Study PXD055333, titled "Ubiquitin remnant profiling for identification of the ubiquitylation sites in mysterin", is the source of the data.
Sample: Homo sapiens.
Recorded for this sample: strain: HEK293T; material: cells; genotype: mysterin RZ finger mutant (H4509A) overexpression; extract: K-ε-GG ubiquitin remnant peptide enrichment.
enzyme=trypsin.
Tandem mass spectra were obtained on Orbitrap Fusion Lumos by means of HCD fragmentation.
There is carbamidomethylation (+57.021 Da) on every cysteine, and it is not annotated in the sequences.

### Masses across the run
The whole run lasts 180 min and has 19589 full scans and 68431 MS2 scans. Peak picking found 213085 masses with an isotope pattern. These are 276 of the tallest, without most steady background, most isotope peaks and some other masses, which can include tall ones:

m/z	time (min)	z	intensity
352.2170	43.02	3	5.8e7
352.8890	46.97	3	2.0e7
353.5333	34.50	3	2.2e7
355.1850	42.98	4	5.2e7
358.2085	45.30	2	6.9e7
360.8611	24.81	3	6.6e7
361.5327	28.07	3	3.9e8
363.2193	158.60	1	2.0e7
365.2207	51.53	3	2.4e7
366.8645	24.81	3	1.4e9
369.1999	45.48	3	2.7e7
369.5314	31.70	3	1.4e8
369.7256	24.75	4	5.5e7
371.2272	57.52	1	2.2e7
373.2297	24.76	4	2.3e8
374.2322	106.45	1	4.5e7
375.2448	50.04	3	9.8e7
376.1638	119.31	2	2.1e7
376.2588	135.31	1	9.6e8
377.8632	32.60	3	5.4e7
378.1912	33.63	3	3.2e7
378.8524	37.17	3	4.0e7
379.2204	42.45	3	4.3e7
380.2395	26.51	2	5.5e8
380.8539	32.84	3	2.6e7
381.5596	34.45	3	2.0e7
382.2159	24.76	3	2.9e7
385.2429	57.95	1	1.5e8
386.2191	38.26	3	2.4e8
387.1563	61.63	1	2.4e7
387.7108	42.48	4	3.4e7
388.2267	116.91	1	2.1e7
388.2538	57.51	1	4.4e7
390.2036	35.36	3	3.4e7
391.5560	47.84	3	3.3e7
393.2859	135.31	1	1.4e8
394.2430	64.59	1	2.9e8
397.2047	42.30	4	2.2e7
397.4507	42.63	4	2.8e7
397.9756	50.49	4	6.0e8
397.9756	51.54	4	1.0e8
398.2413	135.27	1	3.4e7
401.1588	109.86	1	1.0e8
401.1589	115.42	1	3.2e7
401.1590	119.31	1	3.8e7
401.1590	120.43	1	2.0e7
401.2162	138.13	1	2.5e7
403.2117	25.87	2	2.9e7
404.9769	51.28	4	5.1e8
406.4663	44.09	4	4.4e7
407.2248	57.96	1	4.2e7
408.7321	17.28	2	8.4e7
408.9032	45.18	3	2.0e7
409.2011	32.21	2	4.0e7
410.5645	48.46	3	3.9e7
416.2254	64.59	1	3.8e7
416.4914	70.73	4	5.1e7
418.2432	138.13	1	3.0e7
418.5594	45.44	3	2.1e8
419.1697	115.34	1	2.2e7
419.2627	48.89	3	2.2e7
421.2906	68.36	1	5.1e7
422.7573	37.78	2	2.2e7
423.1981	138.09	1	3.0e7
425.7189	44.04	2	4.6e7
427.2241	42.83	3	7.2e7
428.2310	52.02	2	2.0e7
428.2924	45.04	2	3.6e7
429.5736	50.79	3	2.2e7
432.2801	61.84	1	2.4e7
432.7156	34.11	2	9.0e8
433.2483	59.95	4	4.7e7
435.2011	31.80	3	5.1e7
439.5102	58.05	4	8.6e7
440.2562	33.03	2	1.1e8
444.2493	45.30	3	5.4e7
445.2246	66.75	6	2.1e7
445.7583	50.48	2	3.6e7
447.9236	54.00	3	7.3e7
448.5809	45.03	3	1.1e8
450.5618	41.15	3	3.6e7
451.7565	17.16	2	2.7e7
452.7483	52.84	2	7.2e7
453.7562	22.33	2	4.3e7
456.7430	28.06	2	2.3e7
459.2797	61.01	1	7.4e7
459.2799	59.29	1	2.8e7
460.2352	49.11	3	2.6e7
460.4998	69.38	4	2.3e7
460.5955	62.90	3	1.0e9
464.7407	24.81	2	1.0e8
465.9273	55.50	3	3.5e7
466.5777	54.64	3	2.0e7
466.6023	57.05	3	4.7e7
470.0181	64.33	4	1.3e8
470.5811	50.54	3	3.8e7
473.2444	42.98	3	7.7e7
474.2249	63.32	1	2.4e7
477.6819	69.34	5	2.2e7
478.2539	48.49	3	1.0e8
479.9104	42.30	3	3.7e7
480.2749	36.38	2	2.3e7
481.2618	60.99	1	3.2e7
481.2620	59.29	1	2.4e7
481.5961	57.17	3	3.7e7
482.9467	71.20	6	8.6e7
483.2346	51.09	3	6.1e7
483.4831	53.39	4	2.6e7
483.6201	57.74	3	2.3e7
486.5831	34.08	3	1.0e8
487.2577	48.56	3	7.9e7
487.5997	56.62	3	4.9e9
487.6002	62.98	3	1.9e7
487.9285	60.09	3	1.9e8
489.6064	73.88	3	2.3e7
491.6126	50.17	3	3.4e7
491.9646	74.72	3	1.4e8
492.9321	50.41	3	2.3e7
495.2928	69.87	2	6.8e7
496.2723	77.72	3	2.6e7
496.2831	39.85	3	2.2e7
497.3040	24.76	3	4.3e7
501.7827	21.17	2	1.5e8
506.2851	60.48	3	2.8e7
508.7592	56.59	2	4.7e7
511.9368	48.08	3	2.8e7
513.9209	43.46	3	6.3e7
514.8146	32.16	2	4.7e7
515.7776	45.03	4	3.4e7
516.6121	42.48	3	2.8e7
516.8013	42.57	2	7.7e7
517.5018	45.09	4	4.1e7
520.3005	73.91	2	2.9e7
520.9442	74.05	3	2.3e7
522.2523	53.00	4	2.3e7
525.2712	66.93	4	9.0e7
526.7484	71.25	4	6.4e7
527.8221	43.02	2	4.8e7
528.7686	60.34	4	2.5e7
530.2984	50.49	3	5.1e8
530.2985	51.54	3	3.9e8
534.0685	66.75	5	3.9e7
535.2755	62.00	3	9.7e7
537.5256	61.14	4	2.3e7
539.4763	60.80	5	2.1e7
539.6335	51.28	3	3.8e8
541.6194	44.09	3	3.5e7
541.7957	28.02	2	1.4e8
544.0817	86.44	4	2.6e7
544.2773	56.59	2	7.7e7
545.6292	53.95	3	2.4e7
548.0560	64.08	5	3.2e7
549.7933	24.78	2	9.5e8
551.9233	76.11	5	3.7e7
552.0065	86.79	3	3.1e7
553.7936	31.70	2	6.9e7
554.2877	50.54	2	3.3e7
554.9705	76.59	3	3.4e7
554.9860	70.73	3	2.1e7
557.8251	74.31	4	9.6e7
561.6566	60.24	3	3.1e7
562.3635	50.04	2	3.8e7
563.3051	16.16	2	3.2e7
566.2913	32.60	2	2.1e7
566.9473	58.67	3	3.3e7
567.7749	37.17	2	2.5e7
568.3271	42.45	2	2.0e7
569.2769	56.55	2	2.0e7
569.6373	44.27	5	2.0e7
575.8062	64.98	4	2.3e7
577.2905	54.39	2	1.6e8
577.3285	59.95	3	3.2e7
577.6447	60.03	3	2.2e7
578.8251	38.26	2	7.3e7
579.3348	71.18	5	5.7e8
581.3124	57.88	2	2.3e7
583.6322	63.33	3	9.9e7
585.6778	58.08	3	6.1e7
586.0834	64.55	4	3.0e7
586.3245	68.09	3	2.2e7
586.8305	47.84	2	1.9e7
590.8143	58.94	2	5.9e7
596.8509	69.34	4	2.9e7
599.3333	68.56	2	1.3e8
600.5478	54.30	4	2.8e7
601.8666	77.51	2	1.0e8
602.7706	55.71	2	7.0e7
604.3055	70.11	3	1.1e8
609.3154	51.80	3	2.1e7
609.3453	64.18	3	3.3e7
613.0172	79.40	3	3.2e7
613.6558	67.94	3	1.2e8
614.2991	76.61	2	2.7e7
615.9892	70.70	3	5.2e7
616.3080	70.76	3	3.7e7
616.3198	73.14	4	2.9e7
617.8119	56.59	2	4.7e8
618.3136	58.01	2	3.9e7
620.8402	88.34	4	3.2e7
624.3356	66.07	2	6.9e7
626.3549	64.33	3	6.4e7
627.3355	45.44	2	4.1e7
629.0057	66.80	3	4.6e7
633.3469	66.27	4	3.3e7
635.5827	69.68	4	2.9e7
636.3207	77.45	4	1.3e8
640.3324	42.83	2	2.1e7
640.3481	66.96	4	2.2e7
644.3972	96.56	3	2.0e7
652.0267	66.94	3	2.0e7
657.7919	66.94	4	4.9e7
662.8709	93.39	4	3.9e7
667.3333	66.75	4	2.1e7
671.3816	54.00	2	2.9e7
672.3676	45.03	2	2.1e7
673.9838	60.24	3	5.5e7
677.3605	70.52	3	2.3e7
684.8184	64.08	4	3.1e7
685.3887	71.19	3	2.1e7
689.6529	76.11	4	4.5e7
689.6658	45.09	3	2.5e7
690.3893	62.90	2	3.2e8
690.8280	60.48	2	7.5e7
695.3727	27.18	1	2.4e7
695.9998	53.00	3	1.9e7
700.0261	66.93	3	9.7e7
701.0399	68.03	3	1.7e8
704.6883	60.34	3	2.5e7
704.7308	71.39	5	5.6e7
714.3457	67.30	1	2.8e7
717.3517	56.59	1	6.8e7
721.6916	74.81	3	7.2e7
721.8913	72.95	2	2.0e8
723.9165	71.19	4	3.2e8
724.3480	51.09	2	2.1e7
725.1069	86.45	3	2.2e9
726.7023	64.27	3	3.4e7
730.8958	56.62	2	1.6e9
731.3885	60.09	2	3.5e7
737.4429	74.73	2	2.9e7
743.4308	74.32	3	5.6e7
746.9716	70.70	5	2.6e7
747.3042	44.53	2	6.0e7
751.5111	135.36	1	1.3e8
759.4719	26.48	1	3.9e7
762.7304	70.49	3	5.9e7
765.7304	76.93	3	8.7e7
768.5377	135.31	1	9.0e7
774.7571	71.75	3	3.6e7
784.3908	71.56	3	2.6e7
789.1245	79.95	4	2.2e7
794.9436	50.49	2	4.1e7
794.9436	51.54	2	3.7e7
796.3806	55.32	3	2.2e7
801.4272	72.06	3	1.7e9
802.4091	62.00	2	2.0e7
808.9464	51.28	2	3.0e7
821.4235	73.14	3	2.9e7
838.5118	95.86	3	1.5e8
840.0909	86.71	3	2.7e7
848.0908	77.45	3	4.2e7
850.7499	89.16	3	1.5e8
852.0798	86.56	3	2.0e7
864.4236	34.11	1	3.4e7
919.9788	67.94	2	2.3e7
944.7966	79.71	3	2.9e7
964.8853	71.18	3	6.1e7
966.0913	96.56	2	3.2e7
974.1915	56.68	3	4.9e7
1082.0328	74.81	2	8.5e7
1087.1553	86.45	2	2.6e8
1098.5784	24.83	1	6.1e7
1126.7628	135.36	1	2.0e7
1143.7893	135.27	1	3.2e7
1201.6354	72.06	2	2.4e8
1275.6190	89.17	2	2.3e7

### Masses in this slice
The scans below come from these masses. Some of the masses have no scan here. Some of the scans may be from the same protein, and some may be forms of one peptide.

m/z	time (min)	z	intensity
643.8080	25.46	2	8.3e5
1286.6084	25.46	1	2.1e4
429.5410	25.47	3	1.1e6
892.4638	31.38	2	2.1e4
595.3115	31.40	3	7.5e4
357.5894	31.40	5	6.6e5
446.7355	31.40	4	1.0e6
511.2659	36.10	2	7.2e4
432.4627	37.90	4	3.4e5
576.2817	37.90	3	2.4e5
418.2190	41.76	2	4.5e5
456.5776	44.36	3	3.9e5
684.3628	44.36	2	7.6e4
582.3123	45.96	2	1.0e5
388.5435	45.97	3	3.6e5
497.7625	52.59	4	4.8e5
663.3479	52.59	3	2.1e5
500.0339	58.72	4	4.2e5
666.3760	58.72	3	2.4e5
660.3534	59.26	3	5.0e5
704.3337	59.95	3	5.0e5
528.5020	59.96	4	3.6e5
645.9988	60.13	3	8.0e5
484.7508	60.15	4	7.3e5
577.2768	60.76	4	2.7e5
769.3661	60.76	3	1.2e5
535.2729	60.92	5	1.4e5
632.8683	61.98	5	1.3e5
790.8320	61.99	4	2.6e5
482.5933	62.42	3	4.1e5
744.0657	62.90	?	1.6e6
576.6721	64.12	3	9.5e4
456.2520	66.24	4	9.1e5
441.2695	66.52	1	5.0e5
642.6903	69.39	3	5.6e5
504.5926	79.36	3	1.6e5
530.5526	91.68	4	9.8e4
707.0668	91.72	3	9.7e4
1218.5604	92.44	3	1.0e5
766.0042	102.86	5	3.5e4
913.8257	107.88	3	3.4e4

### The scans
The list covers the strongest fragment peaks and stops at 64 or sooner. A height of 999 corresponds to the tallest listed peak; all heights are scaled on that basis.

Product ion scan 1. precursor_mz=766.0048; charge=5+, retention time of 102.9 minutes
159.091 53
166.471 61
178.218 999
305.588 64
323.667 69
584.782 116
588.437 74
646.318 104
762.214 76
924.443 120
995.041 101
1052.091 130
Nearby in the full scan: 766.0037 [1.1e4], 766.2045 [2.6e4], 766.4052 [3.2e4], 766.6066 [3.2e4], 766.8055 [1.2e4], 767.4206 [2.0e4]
Potential peptides:
1. VLK[+114.0429]NHELSGLNKEELAVLLLQSDPFFMPEICK	0.30
2. VLKNHELSGLNK[+114.0429]EELAVLLLQSDPFFMPEICK	0.30
The peaks do not settle the modification site.
From: Zinc finger CCCH-type antiviral protein 1 (ZC3HAV1, Q7Z2W4), if the peptide is right
Fragment matches for the first candidate: 323.667 y5^2 | 584.782 y9^2 | 646.318 y5 | 924.443 y7 | 995.041 b17^2

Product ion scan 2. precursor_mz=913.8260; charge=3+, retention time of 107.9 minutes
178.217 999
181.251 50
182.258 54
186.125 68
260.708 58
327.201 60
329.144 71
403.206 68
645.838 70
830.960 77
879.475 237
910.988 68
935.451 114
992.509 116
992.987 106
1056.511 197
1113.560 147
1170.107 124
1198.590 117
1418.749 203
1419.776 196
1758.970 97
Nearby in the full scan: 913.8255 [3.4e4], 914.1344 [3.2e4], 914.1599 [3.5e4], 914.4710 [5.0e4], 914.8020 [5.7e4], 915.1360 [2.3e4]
Potential peptides:
1. NVDLNDVLVPK[+114.0429]PFSQFWQPLLR	0.60
From: Ribosomal biogenesis protein LAS1L (LAS1L, Q9Y4W2), if the peptide is right
Fragment matches: 186.125 a2 | 329.144 b3 | 830.960 y12^2 | 879.475 y13^2 | 1170.107 b19^2 | 1418.749 b12

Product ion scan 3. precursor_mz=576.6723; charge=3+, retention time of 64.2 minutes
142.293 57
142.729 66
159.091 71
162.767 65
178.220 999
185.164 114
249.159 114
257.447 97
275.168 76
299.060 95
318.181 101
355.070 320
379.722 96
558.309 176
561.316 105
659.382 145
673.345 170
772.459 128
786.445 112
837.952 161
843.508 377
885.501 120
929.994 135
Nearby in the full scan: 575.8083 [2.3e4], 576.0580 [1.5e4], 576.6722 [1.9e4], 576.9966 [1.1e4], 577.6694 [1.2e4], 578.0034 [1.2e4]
Potential peptides:
1. SKLTENLVALK[+114.0429]EIR	0.90
From: Cyclin-dependent kinase 17 (CDK17, Q00537) (or a close relative)
Fragment matches: 659.382 y4 | 673.345 b6 | 772.459 y5 | 786.445 b7 | 843.508 y6 | 885.501 b8

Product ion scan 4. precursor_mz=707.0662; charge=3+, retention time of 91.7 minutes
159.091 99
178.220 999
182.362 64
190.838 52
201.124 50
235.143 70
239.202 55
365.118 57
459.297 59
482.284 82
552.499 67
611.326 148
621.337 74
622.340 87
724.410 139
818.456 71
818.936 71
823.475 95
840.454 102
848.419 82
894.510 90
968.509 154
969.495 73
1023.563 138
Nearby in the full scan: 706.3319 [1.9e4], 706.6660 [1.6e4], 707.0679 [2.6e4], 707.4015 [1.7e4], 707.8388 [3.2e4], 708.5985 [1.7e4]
Potential peptides:
1. ALSVLK[+114.0429]EQLEAVLEGHLR	0.90
From: Transmembrane protein 94 (TMEM94, Q12767)
Fragment matches: 482.284 y4 | 611.326 y5 | 724.410 y6 | 818.456 y13^2 | 823.475 y7 | 894.510 y8 | 1023.563 y9

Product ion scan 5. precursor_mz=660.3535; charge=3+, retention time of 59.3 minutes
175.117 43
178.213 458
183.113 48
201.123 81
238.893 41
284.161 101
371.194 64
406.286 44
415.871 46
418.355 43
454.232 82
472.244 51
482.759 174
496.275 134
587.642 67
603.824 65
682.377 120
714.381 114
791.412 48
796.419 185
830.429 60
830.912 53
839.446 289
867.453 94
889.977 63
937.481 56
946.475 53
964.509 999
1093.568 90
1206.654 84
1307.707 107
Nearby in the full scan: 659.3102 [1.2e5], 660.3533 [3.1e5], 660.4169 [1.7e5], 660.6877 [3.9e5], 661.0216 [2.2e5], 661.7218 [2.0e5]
Potential peptides:
1. LSTPSSVTK[+114.0429]PANSVFTTK	0.99
From: Zinc finger CCCH-type antiviral protein 1 (ZC3HAV1, Q7Z2W4)
Fragment matches: 183.113 b2-18 | 201.123 b2 | 284.161 b3-18 | 371.194 internal PSSV | 482.759 y9^2 | 496.275 y4 | 603.824 y10^2 | 682.377 y6 | 714.381 internal PSSVTK[+114.0429] | 796.419 y7 | 830.429 y15-18^2 | 839.446 y15^2 | 867.453 y8 | 889.977 y16^2 | 964.509 y9 | 1206.654 y10 | 1307.707 y11

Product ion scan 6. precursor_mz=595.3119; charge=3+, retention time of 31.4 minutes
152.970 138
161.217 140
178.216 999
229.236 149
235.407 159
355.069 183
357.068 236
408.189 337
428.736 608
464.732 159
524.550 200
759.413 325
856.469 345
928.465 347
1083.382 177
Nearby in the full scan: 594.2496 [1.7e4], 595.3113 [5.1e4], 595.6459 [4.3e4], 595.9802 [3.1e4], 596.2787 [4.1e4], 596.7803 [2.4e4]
Potential peptides:
1. KGEPHHELPPGSTK[+114.0429]R	0.60
From: Cellular tumor antigen p53 (TP53, P04637), if the peptide is right
Fragment matches: 408.189 b7^2 | 428.736 y7^2 | 464.732 b8^2 | 759.413 y6 | 856.469 y7 | 928.465 b8

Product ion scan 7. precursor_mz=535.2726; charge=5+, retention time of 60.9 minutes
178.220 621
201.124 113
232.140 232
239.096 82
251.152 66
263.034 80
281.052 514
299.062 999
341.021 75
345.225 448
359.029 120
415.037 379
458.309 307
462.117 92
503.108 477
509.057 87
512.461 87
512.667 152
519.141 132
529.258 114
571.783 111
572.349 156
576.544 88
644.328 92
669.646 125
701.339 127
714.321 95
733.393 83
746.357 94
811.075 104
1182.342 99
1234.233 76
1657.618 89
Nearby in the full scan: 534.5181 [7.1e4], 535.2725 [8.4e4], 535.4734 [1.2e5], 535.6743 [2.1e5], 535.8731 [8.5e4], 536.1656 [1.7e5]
Potential peptides:
1. K[+114.0429]YCQRPCDNLHLCKLNLLGR	0.55
2. KYCQRPCDNLHLCK[+114.0429]LNLLGR	0.05
The peaks do not settle the modification site.
From: Zinc finger CCCH-type antiviral protein 1 (ZC3HAV1, Q7Z2W4), if the peptide is right
Fragment matches for the first candidate: 232.140 y2 | 345.225 y3 | 458.309 y4 | 572.349 y5

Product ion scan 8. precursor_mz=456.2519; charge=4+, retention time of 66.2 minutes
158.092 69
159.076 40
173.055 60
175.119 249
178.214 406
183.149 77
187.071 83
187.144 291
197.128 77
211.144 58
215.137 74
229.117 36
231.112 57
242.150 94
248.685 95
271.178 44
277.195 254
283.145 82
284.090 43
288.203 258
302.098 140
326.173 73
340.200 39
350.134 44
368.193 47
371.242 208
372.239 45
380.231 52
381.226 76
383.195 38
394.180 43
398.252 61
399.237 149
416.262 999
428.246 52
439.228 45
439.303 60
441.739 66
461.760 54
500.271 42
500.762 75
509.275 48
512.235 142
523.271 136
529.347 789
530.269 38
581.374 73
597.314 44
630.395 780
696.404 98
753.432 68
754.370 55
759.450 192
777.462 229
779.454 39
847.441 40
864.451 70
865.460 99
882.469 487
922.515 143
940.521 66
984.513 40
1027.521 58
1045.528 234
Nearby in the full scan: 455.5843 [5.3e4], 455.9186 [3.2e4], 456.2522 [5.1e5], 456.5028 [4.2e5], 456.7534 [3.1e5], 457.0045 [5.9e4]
Potential peptides:
1. KK[+114.0429]PLDGEYFTLQIR	0.70
2. K[+114.0429]KPLDGEYFTLQIR	0.30
The peaks do not settle the modification site.
From: Cellular tumor antigen p53 (TP53, P04637)
Fragment matches for the first candidate: 158.092 y1-17 | 159.076 internal GE-28 | 173.055 internal DG | 175.119 y1 | 183.149 internal PL-28 | 187.071 internal GE | 187.144 internal TL-28 | 197.128 internal TL-18 | 211.144 internal PL | 215.137 internal TL | 229.117 internal LD | 242.150 internal LQ | 271.178 y2-17 | 284.090 internal DGE-18 | 288.203 y2 | 302.098 internal DGE | 326.173 internal PLD | 340.200 internal K[+114.0429]P | 350.134 internal GEY | 371.242 b2 | 380.231 y6-18^2 | 383.195 internal PLDG | 398.252 y3-18 | 399.237 y3-17 | 416.262 y3 | 441.739 b7^2 | 461.760 y7-18^2 | 512.235 internal PLDGE | 523.271 b8^2 | 529.347 y4 | 581.374 b4 | 630.395 y5 | 696.404 b5 | 753.432 b6 | 759.450 y6-18 | 777.462 y6 | 847.441 y13^2 | 864.451 b7-18 | 882.469 b7 | 922.515 y7-18 | 940.521 y7 | 1027.521 b8-18 | 1045.528 b8

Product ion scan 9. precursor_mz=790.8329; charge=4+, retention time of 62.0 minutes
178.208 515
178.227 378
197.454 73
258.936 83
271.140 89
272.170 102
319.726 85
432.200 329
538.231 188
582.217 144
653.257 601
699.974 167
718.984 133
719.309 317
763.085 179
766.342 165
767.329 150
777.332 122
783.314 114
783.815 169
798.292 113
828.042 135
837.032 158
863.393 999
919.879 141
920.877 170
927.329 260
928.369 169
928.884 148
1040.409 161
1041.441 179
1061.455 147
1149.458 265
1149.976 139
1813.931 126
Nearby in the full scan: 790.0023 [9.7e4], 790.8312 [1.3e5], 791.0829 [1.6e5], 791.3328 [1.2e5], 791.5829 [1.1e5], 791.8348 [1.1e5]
Potential peptides:
1. VDDHDSEEICLDHLCK[+114.0429]GCPLN[+0.9840]GSCSK	0.90
From: Zinc finger CCCH-type antiviral protein 1 (ZC3HAV1, Q7Z2W4)
Fragment matches: 432.200 y8^2 | 538.231 y5 | 582.217 b5 | 653.257 y6 | 766.342 y7 | 783.314 b13^2 | 783.815 b13^2 iso1 | 798.292 b7 | 863.393 y8 | 919.879 b15^2 | 927.329 b8 | 1040.409 b9 | 1149.458 b18^2

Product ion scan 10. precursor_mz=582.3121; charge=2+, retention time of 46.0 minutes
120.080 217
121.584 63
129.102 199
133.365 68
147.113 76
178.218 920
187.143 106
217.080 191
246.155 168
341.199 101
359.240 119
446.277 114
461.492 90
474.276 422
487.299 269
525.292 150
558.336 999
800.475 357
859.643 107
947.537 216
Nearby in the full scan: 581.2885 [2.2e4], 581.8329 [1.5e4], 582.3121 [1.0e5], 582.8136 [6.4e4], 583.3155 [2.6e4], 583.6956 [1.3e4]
Potential peptides:
1. TDFK[+114.0429]AQLAR	0.99
From: Ribonuclease P protein subunit p20 (POP7, O75817)
Fragment matches: 120.080 imm F | 217.080 b2 | 246.155 y2 | 359.240 y3 | 474.276 y7^2 | 487.299 y4 | 558.336 y5 | 800.475 y6 | 947.537 y7

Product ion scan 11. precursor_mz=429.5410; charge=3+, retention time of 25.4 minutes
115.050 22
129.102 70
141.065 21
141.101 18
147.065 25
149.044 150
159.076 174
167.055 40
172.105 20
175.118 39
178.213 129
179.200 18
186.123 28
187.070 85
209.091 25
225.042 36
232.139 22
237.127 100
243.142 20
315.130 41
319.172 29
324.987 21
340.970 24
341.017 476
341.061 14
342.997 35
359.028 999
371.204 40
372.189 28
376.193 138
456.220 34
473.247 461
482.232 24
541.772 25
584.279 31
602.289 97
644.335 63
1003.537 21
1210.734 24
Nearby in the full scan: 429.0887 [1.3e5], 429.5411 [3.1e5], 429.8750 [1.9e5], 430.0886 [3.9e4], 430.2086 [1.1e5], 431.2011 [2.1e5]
Potential peptides:
1. DAQAGK[+114.0429]EPGGSR	0.99
From: Cellular tumor antigen p53 (TP53, P04637)
Fragment matches: 159.076 a2 | 175.118 y1 | 187.070 b2 | 237.127 y5^2 | 315.130 b3 | 319.172 y3 | 371.204 internal AGK[+114.0429] | 376.193 y4 | 473.247 y5 | 541.772 y10-18^2 | 584.279 y6-18 | 602.289 y6

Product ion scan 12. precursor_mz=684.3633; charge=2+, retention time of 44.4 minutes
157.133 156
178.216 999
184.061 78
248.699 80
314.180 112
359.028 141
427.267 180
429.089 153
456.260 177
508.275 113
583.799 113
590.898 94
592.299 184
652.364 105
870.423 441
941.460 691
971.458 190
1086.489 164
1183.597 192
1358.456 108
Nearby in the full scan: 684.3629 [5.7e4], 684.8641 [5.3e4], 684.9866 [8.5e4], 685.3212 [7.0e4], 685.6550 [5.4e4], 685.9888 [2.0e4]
Potential peptides:
1. AIK[+114.0429]AWNNPSPR	0.90
From: Ribosomal biogenesis protein LAS1L (LAS1L, Q9Y4W2)
Fragment matches: 157.133 a2 | 314.180 internal K[+114.0429]A | 427.267 b3 | 456.260 y4 | 592.299 y9^2 | 870.423 y7 | 941.460 y8 | 1183.597 y9

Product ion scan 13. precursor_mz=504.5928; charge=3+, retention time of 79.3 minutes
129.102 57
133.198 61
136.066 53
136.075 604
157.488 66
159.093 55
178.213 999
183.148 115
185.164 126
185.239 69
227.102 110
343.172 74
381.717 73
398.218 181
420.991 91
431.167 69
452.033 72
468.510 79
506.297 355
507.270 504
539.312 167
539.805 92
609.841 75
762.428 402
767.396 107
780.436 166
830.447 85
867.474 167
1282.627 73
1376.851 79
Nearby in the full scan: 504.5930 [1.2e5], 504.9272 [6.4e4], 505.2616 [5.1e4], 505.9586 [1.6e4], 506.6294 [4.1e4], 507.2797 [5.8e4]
Potential peptides: not identified

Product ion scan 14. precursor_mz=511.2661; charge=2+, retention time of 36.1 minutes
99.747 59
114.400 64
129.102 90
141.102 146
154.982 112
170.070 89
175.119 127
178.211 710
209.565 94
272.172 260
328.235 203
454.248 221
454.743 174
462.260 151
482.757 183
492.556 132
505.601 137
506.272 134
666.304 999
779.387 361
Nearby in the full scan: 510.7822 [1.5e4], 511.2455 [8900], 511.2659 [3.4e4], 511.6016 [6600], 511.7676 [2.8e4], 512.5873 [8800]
Potential peptides:
1. K[+114.0429]LCAYPR	0.99
From: Testis-expressed protein 264 (TEX264, Q9Y6I9)
Fragment matches: 175.119 y1 | 272.172 y2 | 328.235 a2 | 506.272 y4 | 666.304 y5 | 779.387 y6

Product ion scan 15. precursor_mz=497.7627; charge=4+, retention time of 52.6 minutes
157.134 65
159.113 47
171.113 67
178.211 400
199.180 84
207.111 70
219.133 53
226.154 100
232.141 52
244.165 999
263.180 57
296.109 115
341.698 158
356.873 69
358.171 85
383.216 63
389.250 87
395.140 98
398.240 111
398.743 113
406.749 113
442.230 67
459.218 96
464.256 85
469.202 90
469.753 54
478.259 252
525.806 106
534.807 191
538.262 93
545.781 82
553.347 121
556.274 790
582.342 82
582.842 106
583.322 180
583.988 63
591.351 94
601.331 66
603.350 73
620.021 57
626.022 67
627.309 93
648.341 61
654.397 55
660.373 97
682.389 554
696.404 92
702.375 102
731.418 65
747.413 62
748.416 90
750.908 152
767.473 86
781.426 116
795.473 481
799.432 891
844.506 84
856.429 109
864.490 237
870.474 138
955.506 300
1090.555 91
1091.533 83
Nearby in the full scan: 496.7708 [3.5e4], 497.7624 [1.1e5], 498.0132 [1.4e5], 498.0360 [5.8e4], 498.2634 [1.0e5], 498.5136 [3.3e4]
Potential peptides:
1. VSRPLELCYAPTK[+114.0429]DPK	0.99
From: E3 ubiquitin-protein ligase RING1 (RING1, Q06587)
Fragment matches: 159.113 a2 | 226.154 y2-18 | 244.165 y2 | 341.698 b6^2 | 358.171 internal K[+114.0429]D | 395.140 internal CYA | 398.240 b7^2 | 398.743 b7^2 iso1 | 459.218 internal TK[+114.0429]D | 478.259 b8^2 | 553.347 b5 | 556.274 internal PTK[+114.0429]D | 583.322 y4-18 | 601.331 y4 | 654.397 a6 | 682.389 b6 | 702.375 y5 | 781.426 y6-18 | 795.473 b7 | 799.432 y6 | 870.474 y7 | 955.506 b8

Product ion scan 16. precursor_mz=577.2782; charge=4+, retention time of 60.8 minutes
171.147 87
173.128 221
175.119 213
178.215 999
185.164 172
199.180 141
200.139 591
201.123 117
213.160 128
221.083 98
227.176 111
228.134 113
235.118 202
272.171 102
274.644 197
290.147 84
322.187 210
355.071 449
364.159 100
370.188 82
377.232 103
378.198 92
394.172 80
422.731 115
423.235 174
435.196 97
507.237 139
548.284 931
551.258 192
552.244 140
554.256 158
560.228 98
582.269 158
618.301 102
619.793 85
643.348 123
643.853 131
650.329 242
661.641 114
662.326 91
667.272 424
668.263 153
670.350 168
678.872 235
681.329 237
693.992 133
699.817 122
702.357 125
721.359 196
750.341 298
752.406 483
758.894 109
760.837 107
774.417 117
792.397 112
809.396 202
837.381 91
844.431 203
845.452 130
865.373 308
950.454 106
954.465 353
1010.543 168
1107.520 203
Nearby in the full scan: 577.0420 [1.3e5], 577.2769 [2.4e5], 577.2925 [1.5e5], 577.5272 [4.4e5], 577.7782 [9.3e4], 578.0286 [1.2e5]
Potential peptides:
1. NIPHEAFVYQK[+114.0429]DSDPEFR	0.99
From: 4'-phosphopantetheine phosphatase (PANK4, Q9NVE7)
Fragment matches: 175.119 y1 | 200.139 a2 | 228.134 b2 | 274.644 y4^2 | 322.187 y2 | 364.159 internal PHE | 435.196 internal PHEA | 548.284 y4 | 554.256 y8^2 | 560.228 internal K[+114.0429]DSD | 582.269 internal PHEAF | 662.326 b6 | 699.817 y10^2 | 721.359 b11^2 | 750.341 y6 | 809.396 b7 | 865.373 y7

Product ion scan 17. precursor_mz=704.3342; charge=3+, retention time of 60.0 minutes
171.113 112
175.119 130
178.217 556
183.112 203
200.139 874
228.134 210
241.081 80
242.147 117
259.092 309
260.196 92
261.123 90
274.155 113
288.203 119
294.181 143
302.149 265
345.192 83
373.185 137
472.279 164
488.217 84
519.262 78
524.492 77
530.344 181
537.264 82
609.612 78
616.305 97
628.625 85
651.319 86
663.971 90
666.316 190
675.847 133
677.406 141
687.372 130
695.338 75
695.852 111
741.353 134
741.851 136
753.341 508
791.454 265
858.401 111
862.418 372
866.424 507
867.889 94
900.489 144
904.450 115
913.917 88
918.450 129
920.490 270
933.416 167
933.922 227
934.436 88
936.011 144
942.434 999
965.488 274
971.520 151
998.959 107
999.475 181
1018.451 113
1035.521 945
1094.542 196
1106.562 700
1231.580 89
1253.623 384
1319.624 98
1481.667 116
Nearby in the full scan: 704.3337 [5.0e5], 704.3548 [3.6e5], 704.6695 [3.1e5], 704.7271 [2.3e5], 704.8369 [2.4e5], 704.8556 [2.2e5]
Potential peptides:
1. NLCK[+114.0429]YSHEVLSEENFK	0.99
From: Zinc finger CCCH-type antiviral protein 1 (ZC3HAV1, Q7Z2W4)
Fragment matches: 200.139 a2 | 228.134 b2 | 241.081 internal EE-18 | 259.092 internal EE | 294.181 y2 | 519.262 y4-18 | 537.264 y4 | 616.305 y10^2 | 628.625 y14^3 | 666.316 y5 | 741.353 y12^2 | 741.851 y12^2 iso1 | 753.341 y6 | 862.418 y13^2 | 866.424 y7 | 933.416 y14-18^2 | 933.922 y14-17^2 | 942.434 y14^2 | 965.488 y8 | 998.959 y15^2 | 1094.542 y9 | 1231.580 y10 | 1481.667 y12

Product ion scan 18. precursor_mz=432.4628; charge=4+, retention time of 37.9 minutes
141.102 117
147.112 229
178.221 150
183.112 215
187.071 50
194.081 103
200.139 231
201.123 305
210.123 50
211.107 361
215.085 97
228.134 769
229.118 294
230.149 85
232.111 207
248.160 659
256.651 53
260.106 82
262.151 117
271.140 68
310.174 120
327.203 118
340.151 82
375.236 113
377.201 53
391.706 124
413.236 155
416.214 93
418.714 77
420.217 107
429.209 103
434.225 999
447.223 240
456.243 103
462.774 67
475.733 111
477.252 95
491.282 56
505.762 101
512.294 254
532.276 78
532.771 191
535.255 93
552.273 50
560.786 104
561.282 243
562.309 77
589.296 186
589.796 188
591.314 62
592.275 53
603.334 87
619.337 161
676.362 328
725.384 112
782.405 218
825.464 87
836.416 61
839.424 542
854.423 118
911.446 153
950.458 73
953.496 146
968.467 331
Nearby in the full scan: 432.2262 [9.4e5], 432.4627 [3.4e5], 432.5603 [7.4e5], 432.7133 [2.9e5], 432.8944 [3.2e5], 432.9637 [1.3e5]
Potential peptides:
1. CVEENNGVAK[+114.0429]HISR	0.90
From: Neutral amino acid transporter B(0) (SLC1A5, Q15758)
Fragment matches: 232.111 a2 | 256.651 y4^2 | 260.106 b2 | 262.151 y2 | 375.236 y3 | 413.236 y6^2 | 462.774 y7^2 | 491.282 y8^2 | 512.294 y4 | 825.464 y6

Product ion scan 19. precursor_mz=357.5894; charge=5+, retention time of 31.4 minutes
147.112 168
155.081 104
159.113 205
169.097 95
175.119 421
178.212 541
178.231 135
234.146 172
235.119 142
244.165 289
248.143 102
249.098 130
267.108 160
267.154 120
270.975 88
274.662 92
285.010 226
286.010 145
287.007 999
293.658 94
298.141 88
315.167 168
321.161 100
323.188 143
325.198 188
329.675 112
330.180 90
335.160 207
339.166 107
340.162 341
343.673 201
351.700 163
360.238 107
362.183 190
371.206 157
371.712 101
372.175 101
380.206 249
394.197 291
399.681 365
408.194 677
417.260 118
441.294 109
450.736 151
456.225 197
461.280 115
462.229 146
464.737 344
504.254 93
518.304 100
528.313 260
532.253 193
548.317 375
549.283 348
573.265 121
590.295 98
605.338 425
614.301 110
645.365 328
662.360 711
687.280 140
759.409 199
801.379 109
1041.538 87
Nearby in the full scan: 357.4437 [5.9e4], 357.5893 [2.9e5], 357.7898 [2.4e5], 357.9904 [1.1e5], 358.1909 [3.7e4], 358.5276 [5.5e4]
Potential peptides:
1. KGEPHHELPPGSTK[+114.0429]R	0.99
From: Cellular tumor antigen p53 (TP53, P04637)
Fragment matches: 155.081 internal PG | 169.097 b2-17 | 175.119 y1 | 235.119 internal PH | 249.098 internal HE-18 | 267.108 internal HE | 298.141 b3-17 | 315.167 b3 | 335.160 b6-17^2 | 339.166 internal PPGS | 343.673 b6^2 | 371.206 y6-18^2 | 380.206 y6^2 | 399.681 b7-17^2 | 408.194 b7^2 | 417.260 y2 | 456.225 b8-17^2 | 464.737 b8^2 | 504.254 b9-18^2 | 518.304 y3 | 532.253 b5-17 | 549.283 b5 | 590.295 b11^2 | 605.338 y4 | 662.360 y5 | 759.409 y6

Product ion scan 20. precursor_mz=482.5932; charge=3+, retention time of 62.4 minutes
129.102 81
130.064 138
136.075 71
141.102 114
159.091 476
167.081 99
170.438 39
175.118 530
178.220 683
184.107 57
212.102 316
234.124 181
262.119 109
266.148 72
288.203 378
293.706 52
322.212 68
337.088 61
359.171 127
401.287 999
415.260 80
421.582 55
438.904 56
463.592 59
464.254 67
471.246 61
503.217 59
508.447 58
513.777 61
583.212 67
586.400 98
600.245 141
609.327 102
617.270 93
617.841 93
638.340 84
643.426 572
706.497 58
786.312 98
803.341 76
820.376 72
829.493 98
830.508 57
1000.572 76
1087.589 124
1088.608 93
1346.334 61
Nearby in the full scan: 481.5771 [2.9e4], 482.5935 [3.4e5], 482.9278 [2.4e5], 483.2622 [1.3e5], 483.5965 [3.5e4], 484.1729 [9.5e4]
Potential peptides:
1. PNFSGNWK[+114.0429]IIR	0.99
From: Cellular retinoic acid-binding protein 2 (CRABP2, P29373)
Fragment matches: 159.091 imm W | 175.118 y1 | 184.107 a2 | 212.102 b2 | 234.124 internal NF-28 | 262.119 internal NF | 288.203 y2 | 322.212 y4^2 | 359.171 b3 | 401.287 y3 | 415.260 y5^2 | 503.217 b5 | 600.245 b6-17 | 609.327 y9-17^2 | 617.270 b6 | 617.841 y9^2 | 643.426 y4 | 786.312 b7-17 | 803.341 b7 | 829.493 y5 | 1000.572 y7 | 1087.589 y8

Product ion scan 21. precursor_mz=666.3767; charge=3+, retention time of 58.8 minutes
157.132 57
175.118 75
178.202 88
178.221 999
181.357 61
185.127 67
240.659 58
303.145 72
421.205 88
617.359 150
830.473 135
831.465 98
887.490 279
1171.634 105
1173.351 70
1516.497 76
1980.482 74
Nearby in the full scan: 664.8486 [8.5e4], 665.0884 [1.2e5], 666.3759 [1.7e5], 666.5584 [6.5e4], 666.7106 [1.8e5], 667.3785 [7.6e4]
Potential peptides:
1. IK[+114.0429]VN[+0.9840]GKAGNLGGGVVTIER	0.85
From: Large ribosomal subunit protein eL22 (RPL22, P35268)
Fragment matches: 175.118 y1 | 617.359 y5 | 830.473 y8 | 887.490 y9 | 1171.634 y12

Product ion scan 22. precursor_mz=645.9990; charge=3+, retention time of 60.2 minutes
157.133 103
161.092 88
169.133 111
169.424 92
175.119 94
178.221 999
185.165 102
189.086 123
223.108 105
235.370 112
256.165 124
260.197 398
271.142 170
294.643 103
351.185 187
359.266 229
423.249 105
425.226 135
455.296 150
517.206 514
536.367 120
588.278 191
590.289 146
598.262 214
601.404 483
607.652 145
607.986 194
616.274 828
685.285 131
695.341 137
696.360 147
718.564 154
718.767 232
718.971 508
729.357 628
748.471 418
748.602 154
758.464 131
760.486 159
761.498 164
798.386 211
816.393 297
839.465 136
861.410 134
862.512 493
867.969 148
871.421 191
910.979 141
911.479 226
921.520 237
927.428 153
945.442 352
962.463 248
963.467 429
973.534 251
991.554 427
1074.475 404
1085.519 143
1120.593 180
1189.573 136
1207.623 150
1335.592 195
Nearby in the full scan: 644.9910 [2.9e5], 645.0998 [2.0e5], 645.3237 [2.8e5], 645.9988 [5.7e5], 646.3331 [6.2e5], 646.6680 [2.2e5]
Potential peptides:
1. YSHEVLSEENFK[+114.0429]VLK	0.99
From: Zinc finger CCCH-type antiviral protein 1 (ZC3HAV1, Q7Z2W4)
Fragment matches: 223.108 a2 | 260.197 y2 | 359.266 y3 | 423.249 y6-17^2 | 455.296 internal K[+114.0429]VL | 517.206 b4 | 588.278 a5 | 598.262 b5-18 | 601.404 y4 | 616.274 b5 | 729.357 b6 | 748.471 y5 | 798.386 b7-18 | 816.393 b7 | 862.512 y6 | 927.428 b8-18 | 945.442 b8 | 973.534 y7-18 | 991.554 y7 | 1074.475 b9 | 1120.593 y8 | 1207.623 y9 | 1335.592 b11

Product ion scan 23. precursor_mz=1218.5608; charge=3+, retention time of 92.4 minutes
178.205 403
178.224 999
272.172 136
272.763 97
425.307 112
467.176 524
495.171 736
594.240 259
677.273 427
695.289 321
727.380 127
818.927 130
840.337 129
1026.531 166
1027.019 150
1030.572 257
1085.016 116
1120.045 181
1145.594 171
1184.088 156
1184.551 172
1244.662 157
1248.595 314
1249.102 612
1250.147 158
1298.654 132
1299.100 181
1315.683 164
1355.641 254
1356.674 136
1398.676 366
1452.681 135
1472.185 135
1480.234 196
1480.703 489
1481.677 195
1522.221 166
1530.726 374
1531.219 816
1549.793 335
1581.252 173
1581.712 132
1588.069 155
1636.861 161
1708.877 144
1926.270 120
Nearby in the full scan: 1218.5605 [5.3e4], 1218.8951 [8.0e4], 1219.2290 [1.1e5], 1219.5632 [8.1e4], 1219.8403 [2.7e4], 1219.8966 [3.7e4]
Potential peptides: unknown

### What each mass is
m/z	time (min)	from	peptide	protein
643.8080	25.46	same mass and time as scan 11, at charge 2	DAQAGK[+114.0429]EPGGSR	TP53
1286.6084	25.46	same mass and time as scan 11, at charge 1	DAQAGK[+114.0429]EPGGSR	TP53
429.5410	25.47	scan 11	DAQAGK[+114.0429]EPGGSR	TP53
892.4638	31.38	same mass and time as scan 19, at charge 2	KGEPHHELPPGSTK[+114.0429]R	TP53
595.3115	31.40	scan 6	KGEPHHELPPGSTK[+114.0429]R (uncertain)	TP53, if the peptide is right
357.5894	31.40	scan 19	KGEPHHELPPGSTK[+114.0429]R	TP53
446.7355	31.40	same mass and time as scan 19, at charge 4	KGEPHHELPPGSTK[+114.0429]R	TP53
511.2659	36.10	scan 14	K[+114.0429]LCAYPR	TEX264
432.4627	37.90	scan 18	CVEENNGVAK[+114.0429]HISR	SLC1A5
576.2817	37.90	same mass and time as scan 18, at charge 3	CVEENNGVAK[+114.0429]HISR	SLC1A5
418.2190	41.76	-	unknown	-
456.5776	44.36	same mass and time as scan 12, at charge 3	AIK[+114.0429]AWNNPSPR	LAS1L
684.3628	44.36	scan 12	AIK[+114.0429]AWNNPSPR	LAS1L
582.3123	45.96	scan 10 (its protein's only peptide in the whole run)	TDFK[+114.0429]AQLAR	POP7 (rests on one peptide)
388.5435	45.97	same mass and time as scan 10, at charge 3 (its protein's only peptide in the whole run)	TDFK[+114.0429]AQLAR	POP7 (rests on one peptide)
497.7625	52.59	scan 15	VSRPLELCYAPTK[+114.0429]DPK	RING1
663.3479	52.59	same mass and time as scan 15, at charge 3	VSRPLELCYAPTK[+114.0429]DPK	RING1
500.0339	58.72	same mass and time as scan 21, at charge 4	IK[+114.0429]VN[+0.9840]GKAGNLGGGVVTIER	RPL22
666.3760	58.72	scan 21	IK[+114.0429]VN[+0.9840]GKAGNLGGGVVTIER	RPL22
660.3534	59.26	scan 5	LSTPSSVTK[+114.0429]PANSVFTTK	ZC3HAV1
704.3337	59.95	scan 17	NLCK[+114.0429]YSHEVLSEENFK	ZC3HAV1
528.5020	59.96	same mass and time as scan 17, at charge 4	NLCK[+114.0429]YSHEVLSEENFK	ZC3HAV1
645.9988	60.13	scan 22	YSHEVLSEENFK[+114.0429]VLK	ZC3HAV1
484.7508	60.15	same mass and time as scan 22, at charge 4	YSHEVLSEENFK[+114.0429]VLK	ZC3HAV1
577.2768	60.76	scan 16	NIPHEAFVYQK[+114.0429]DSDPEFR	PANK4
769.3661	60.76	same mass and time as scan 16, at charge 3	NIPHEAFVYQK[+114.0429]DSDPEFR	PANK4
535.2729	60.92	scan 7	K[+114.0429]YCQRPCDNLHLCKLNLLGR (uncertain)	ZC3HAV1, if the peptide is right
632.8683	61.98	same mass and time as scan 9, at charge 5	VDDHDSEEICLDHLCK[+114.0429]GCPLN[+0.9840]GSCSK	ZC3HAV1
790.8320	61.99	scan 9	VDDHDSEEICLDHLCK[+114.0429]GCPLN[+0.9840]GSCSK	ZC3HAV1
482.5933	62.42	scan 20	PNFSGNWK[+114.0429]IIR	CRABP2
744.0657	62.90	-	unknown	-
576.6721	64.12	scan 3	SKLTENLVALK[+114.0429]EIR	CDK17 (or a close relative)
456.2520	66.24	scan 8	KK[+114.0429]PLDGEYFTLQIR (site uncertain)	TP53
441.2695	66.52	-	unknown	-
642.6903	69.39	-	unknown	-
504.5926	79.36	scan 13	unknown	-
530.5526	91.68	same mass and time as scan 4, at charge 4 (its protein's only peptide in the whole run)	ALSVLK[+114.0429]EQLEAVLEGHLR	TMEM94 (rests on one peptide)
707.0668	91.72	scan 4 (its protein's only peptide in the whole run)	ALSVLK[+114.0429]EQLEAVLEGHLR	TMEM94 (rests on one peptide)
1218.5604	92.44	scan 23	unknown	-
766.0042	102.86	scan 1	VLK[+114.0429]NHELSGLNKEELAVLLLQSDPFFMPEICK (only a guess)	ZC3HAV1, if the peptide is right
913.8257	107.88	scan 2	NVDLNDVLVPK[+114.0429]PFSQFWQPLLR (uncertain)	LAS1L, if the peptide is right

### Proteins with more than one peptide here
- Scans 5, 9, 17 and 22: 4 peptides of Zinc finger CCCH-type antiviral protein 1 (ZC3HAV1, Q7Z2W4). These scans cover residues 104-122, 504-529 and 589-606 of its 902 residues. Scans 1 and 7 may belong here too.
- Scans 8, 11 and 19: 3 peptides of Cellular tumor antigen p53 (TP53, P04637). These scans cover residues 292-306, 320-333 and 352-363 of its 393 residues. Scan 6 may belong here too.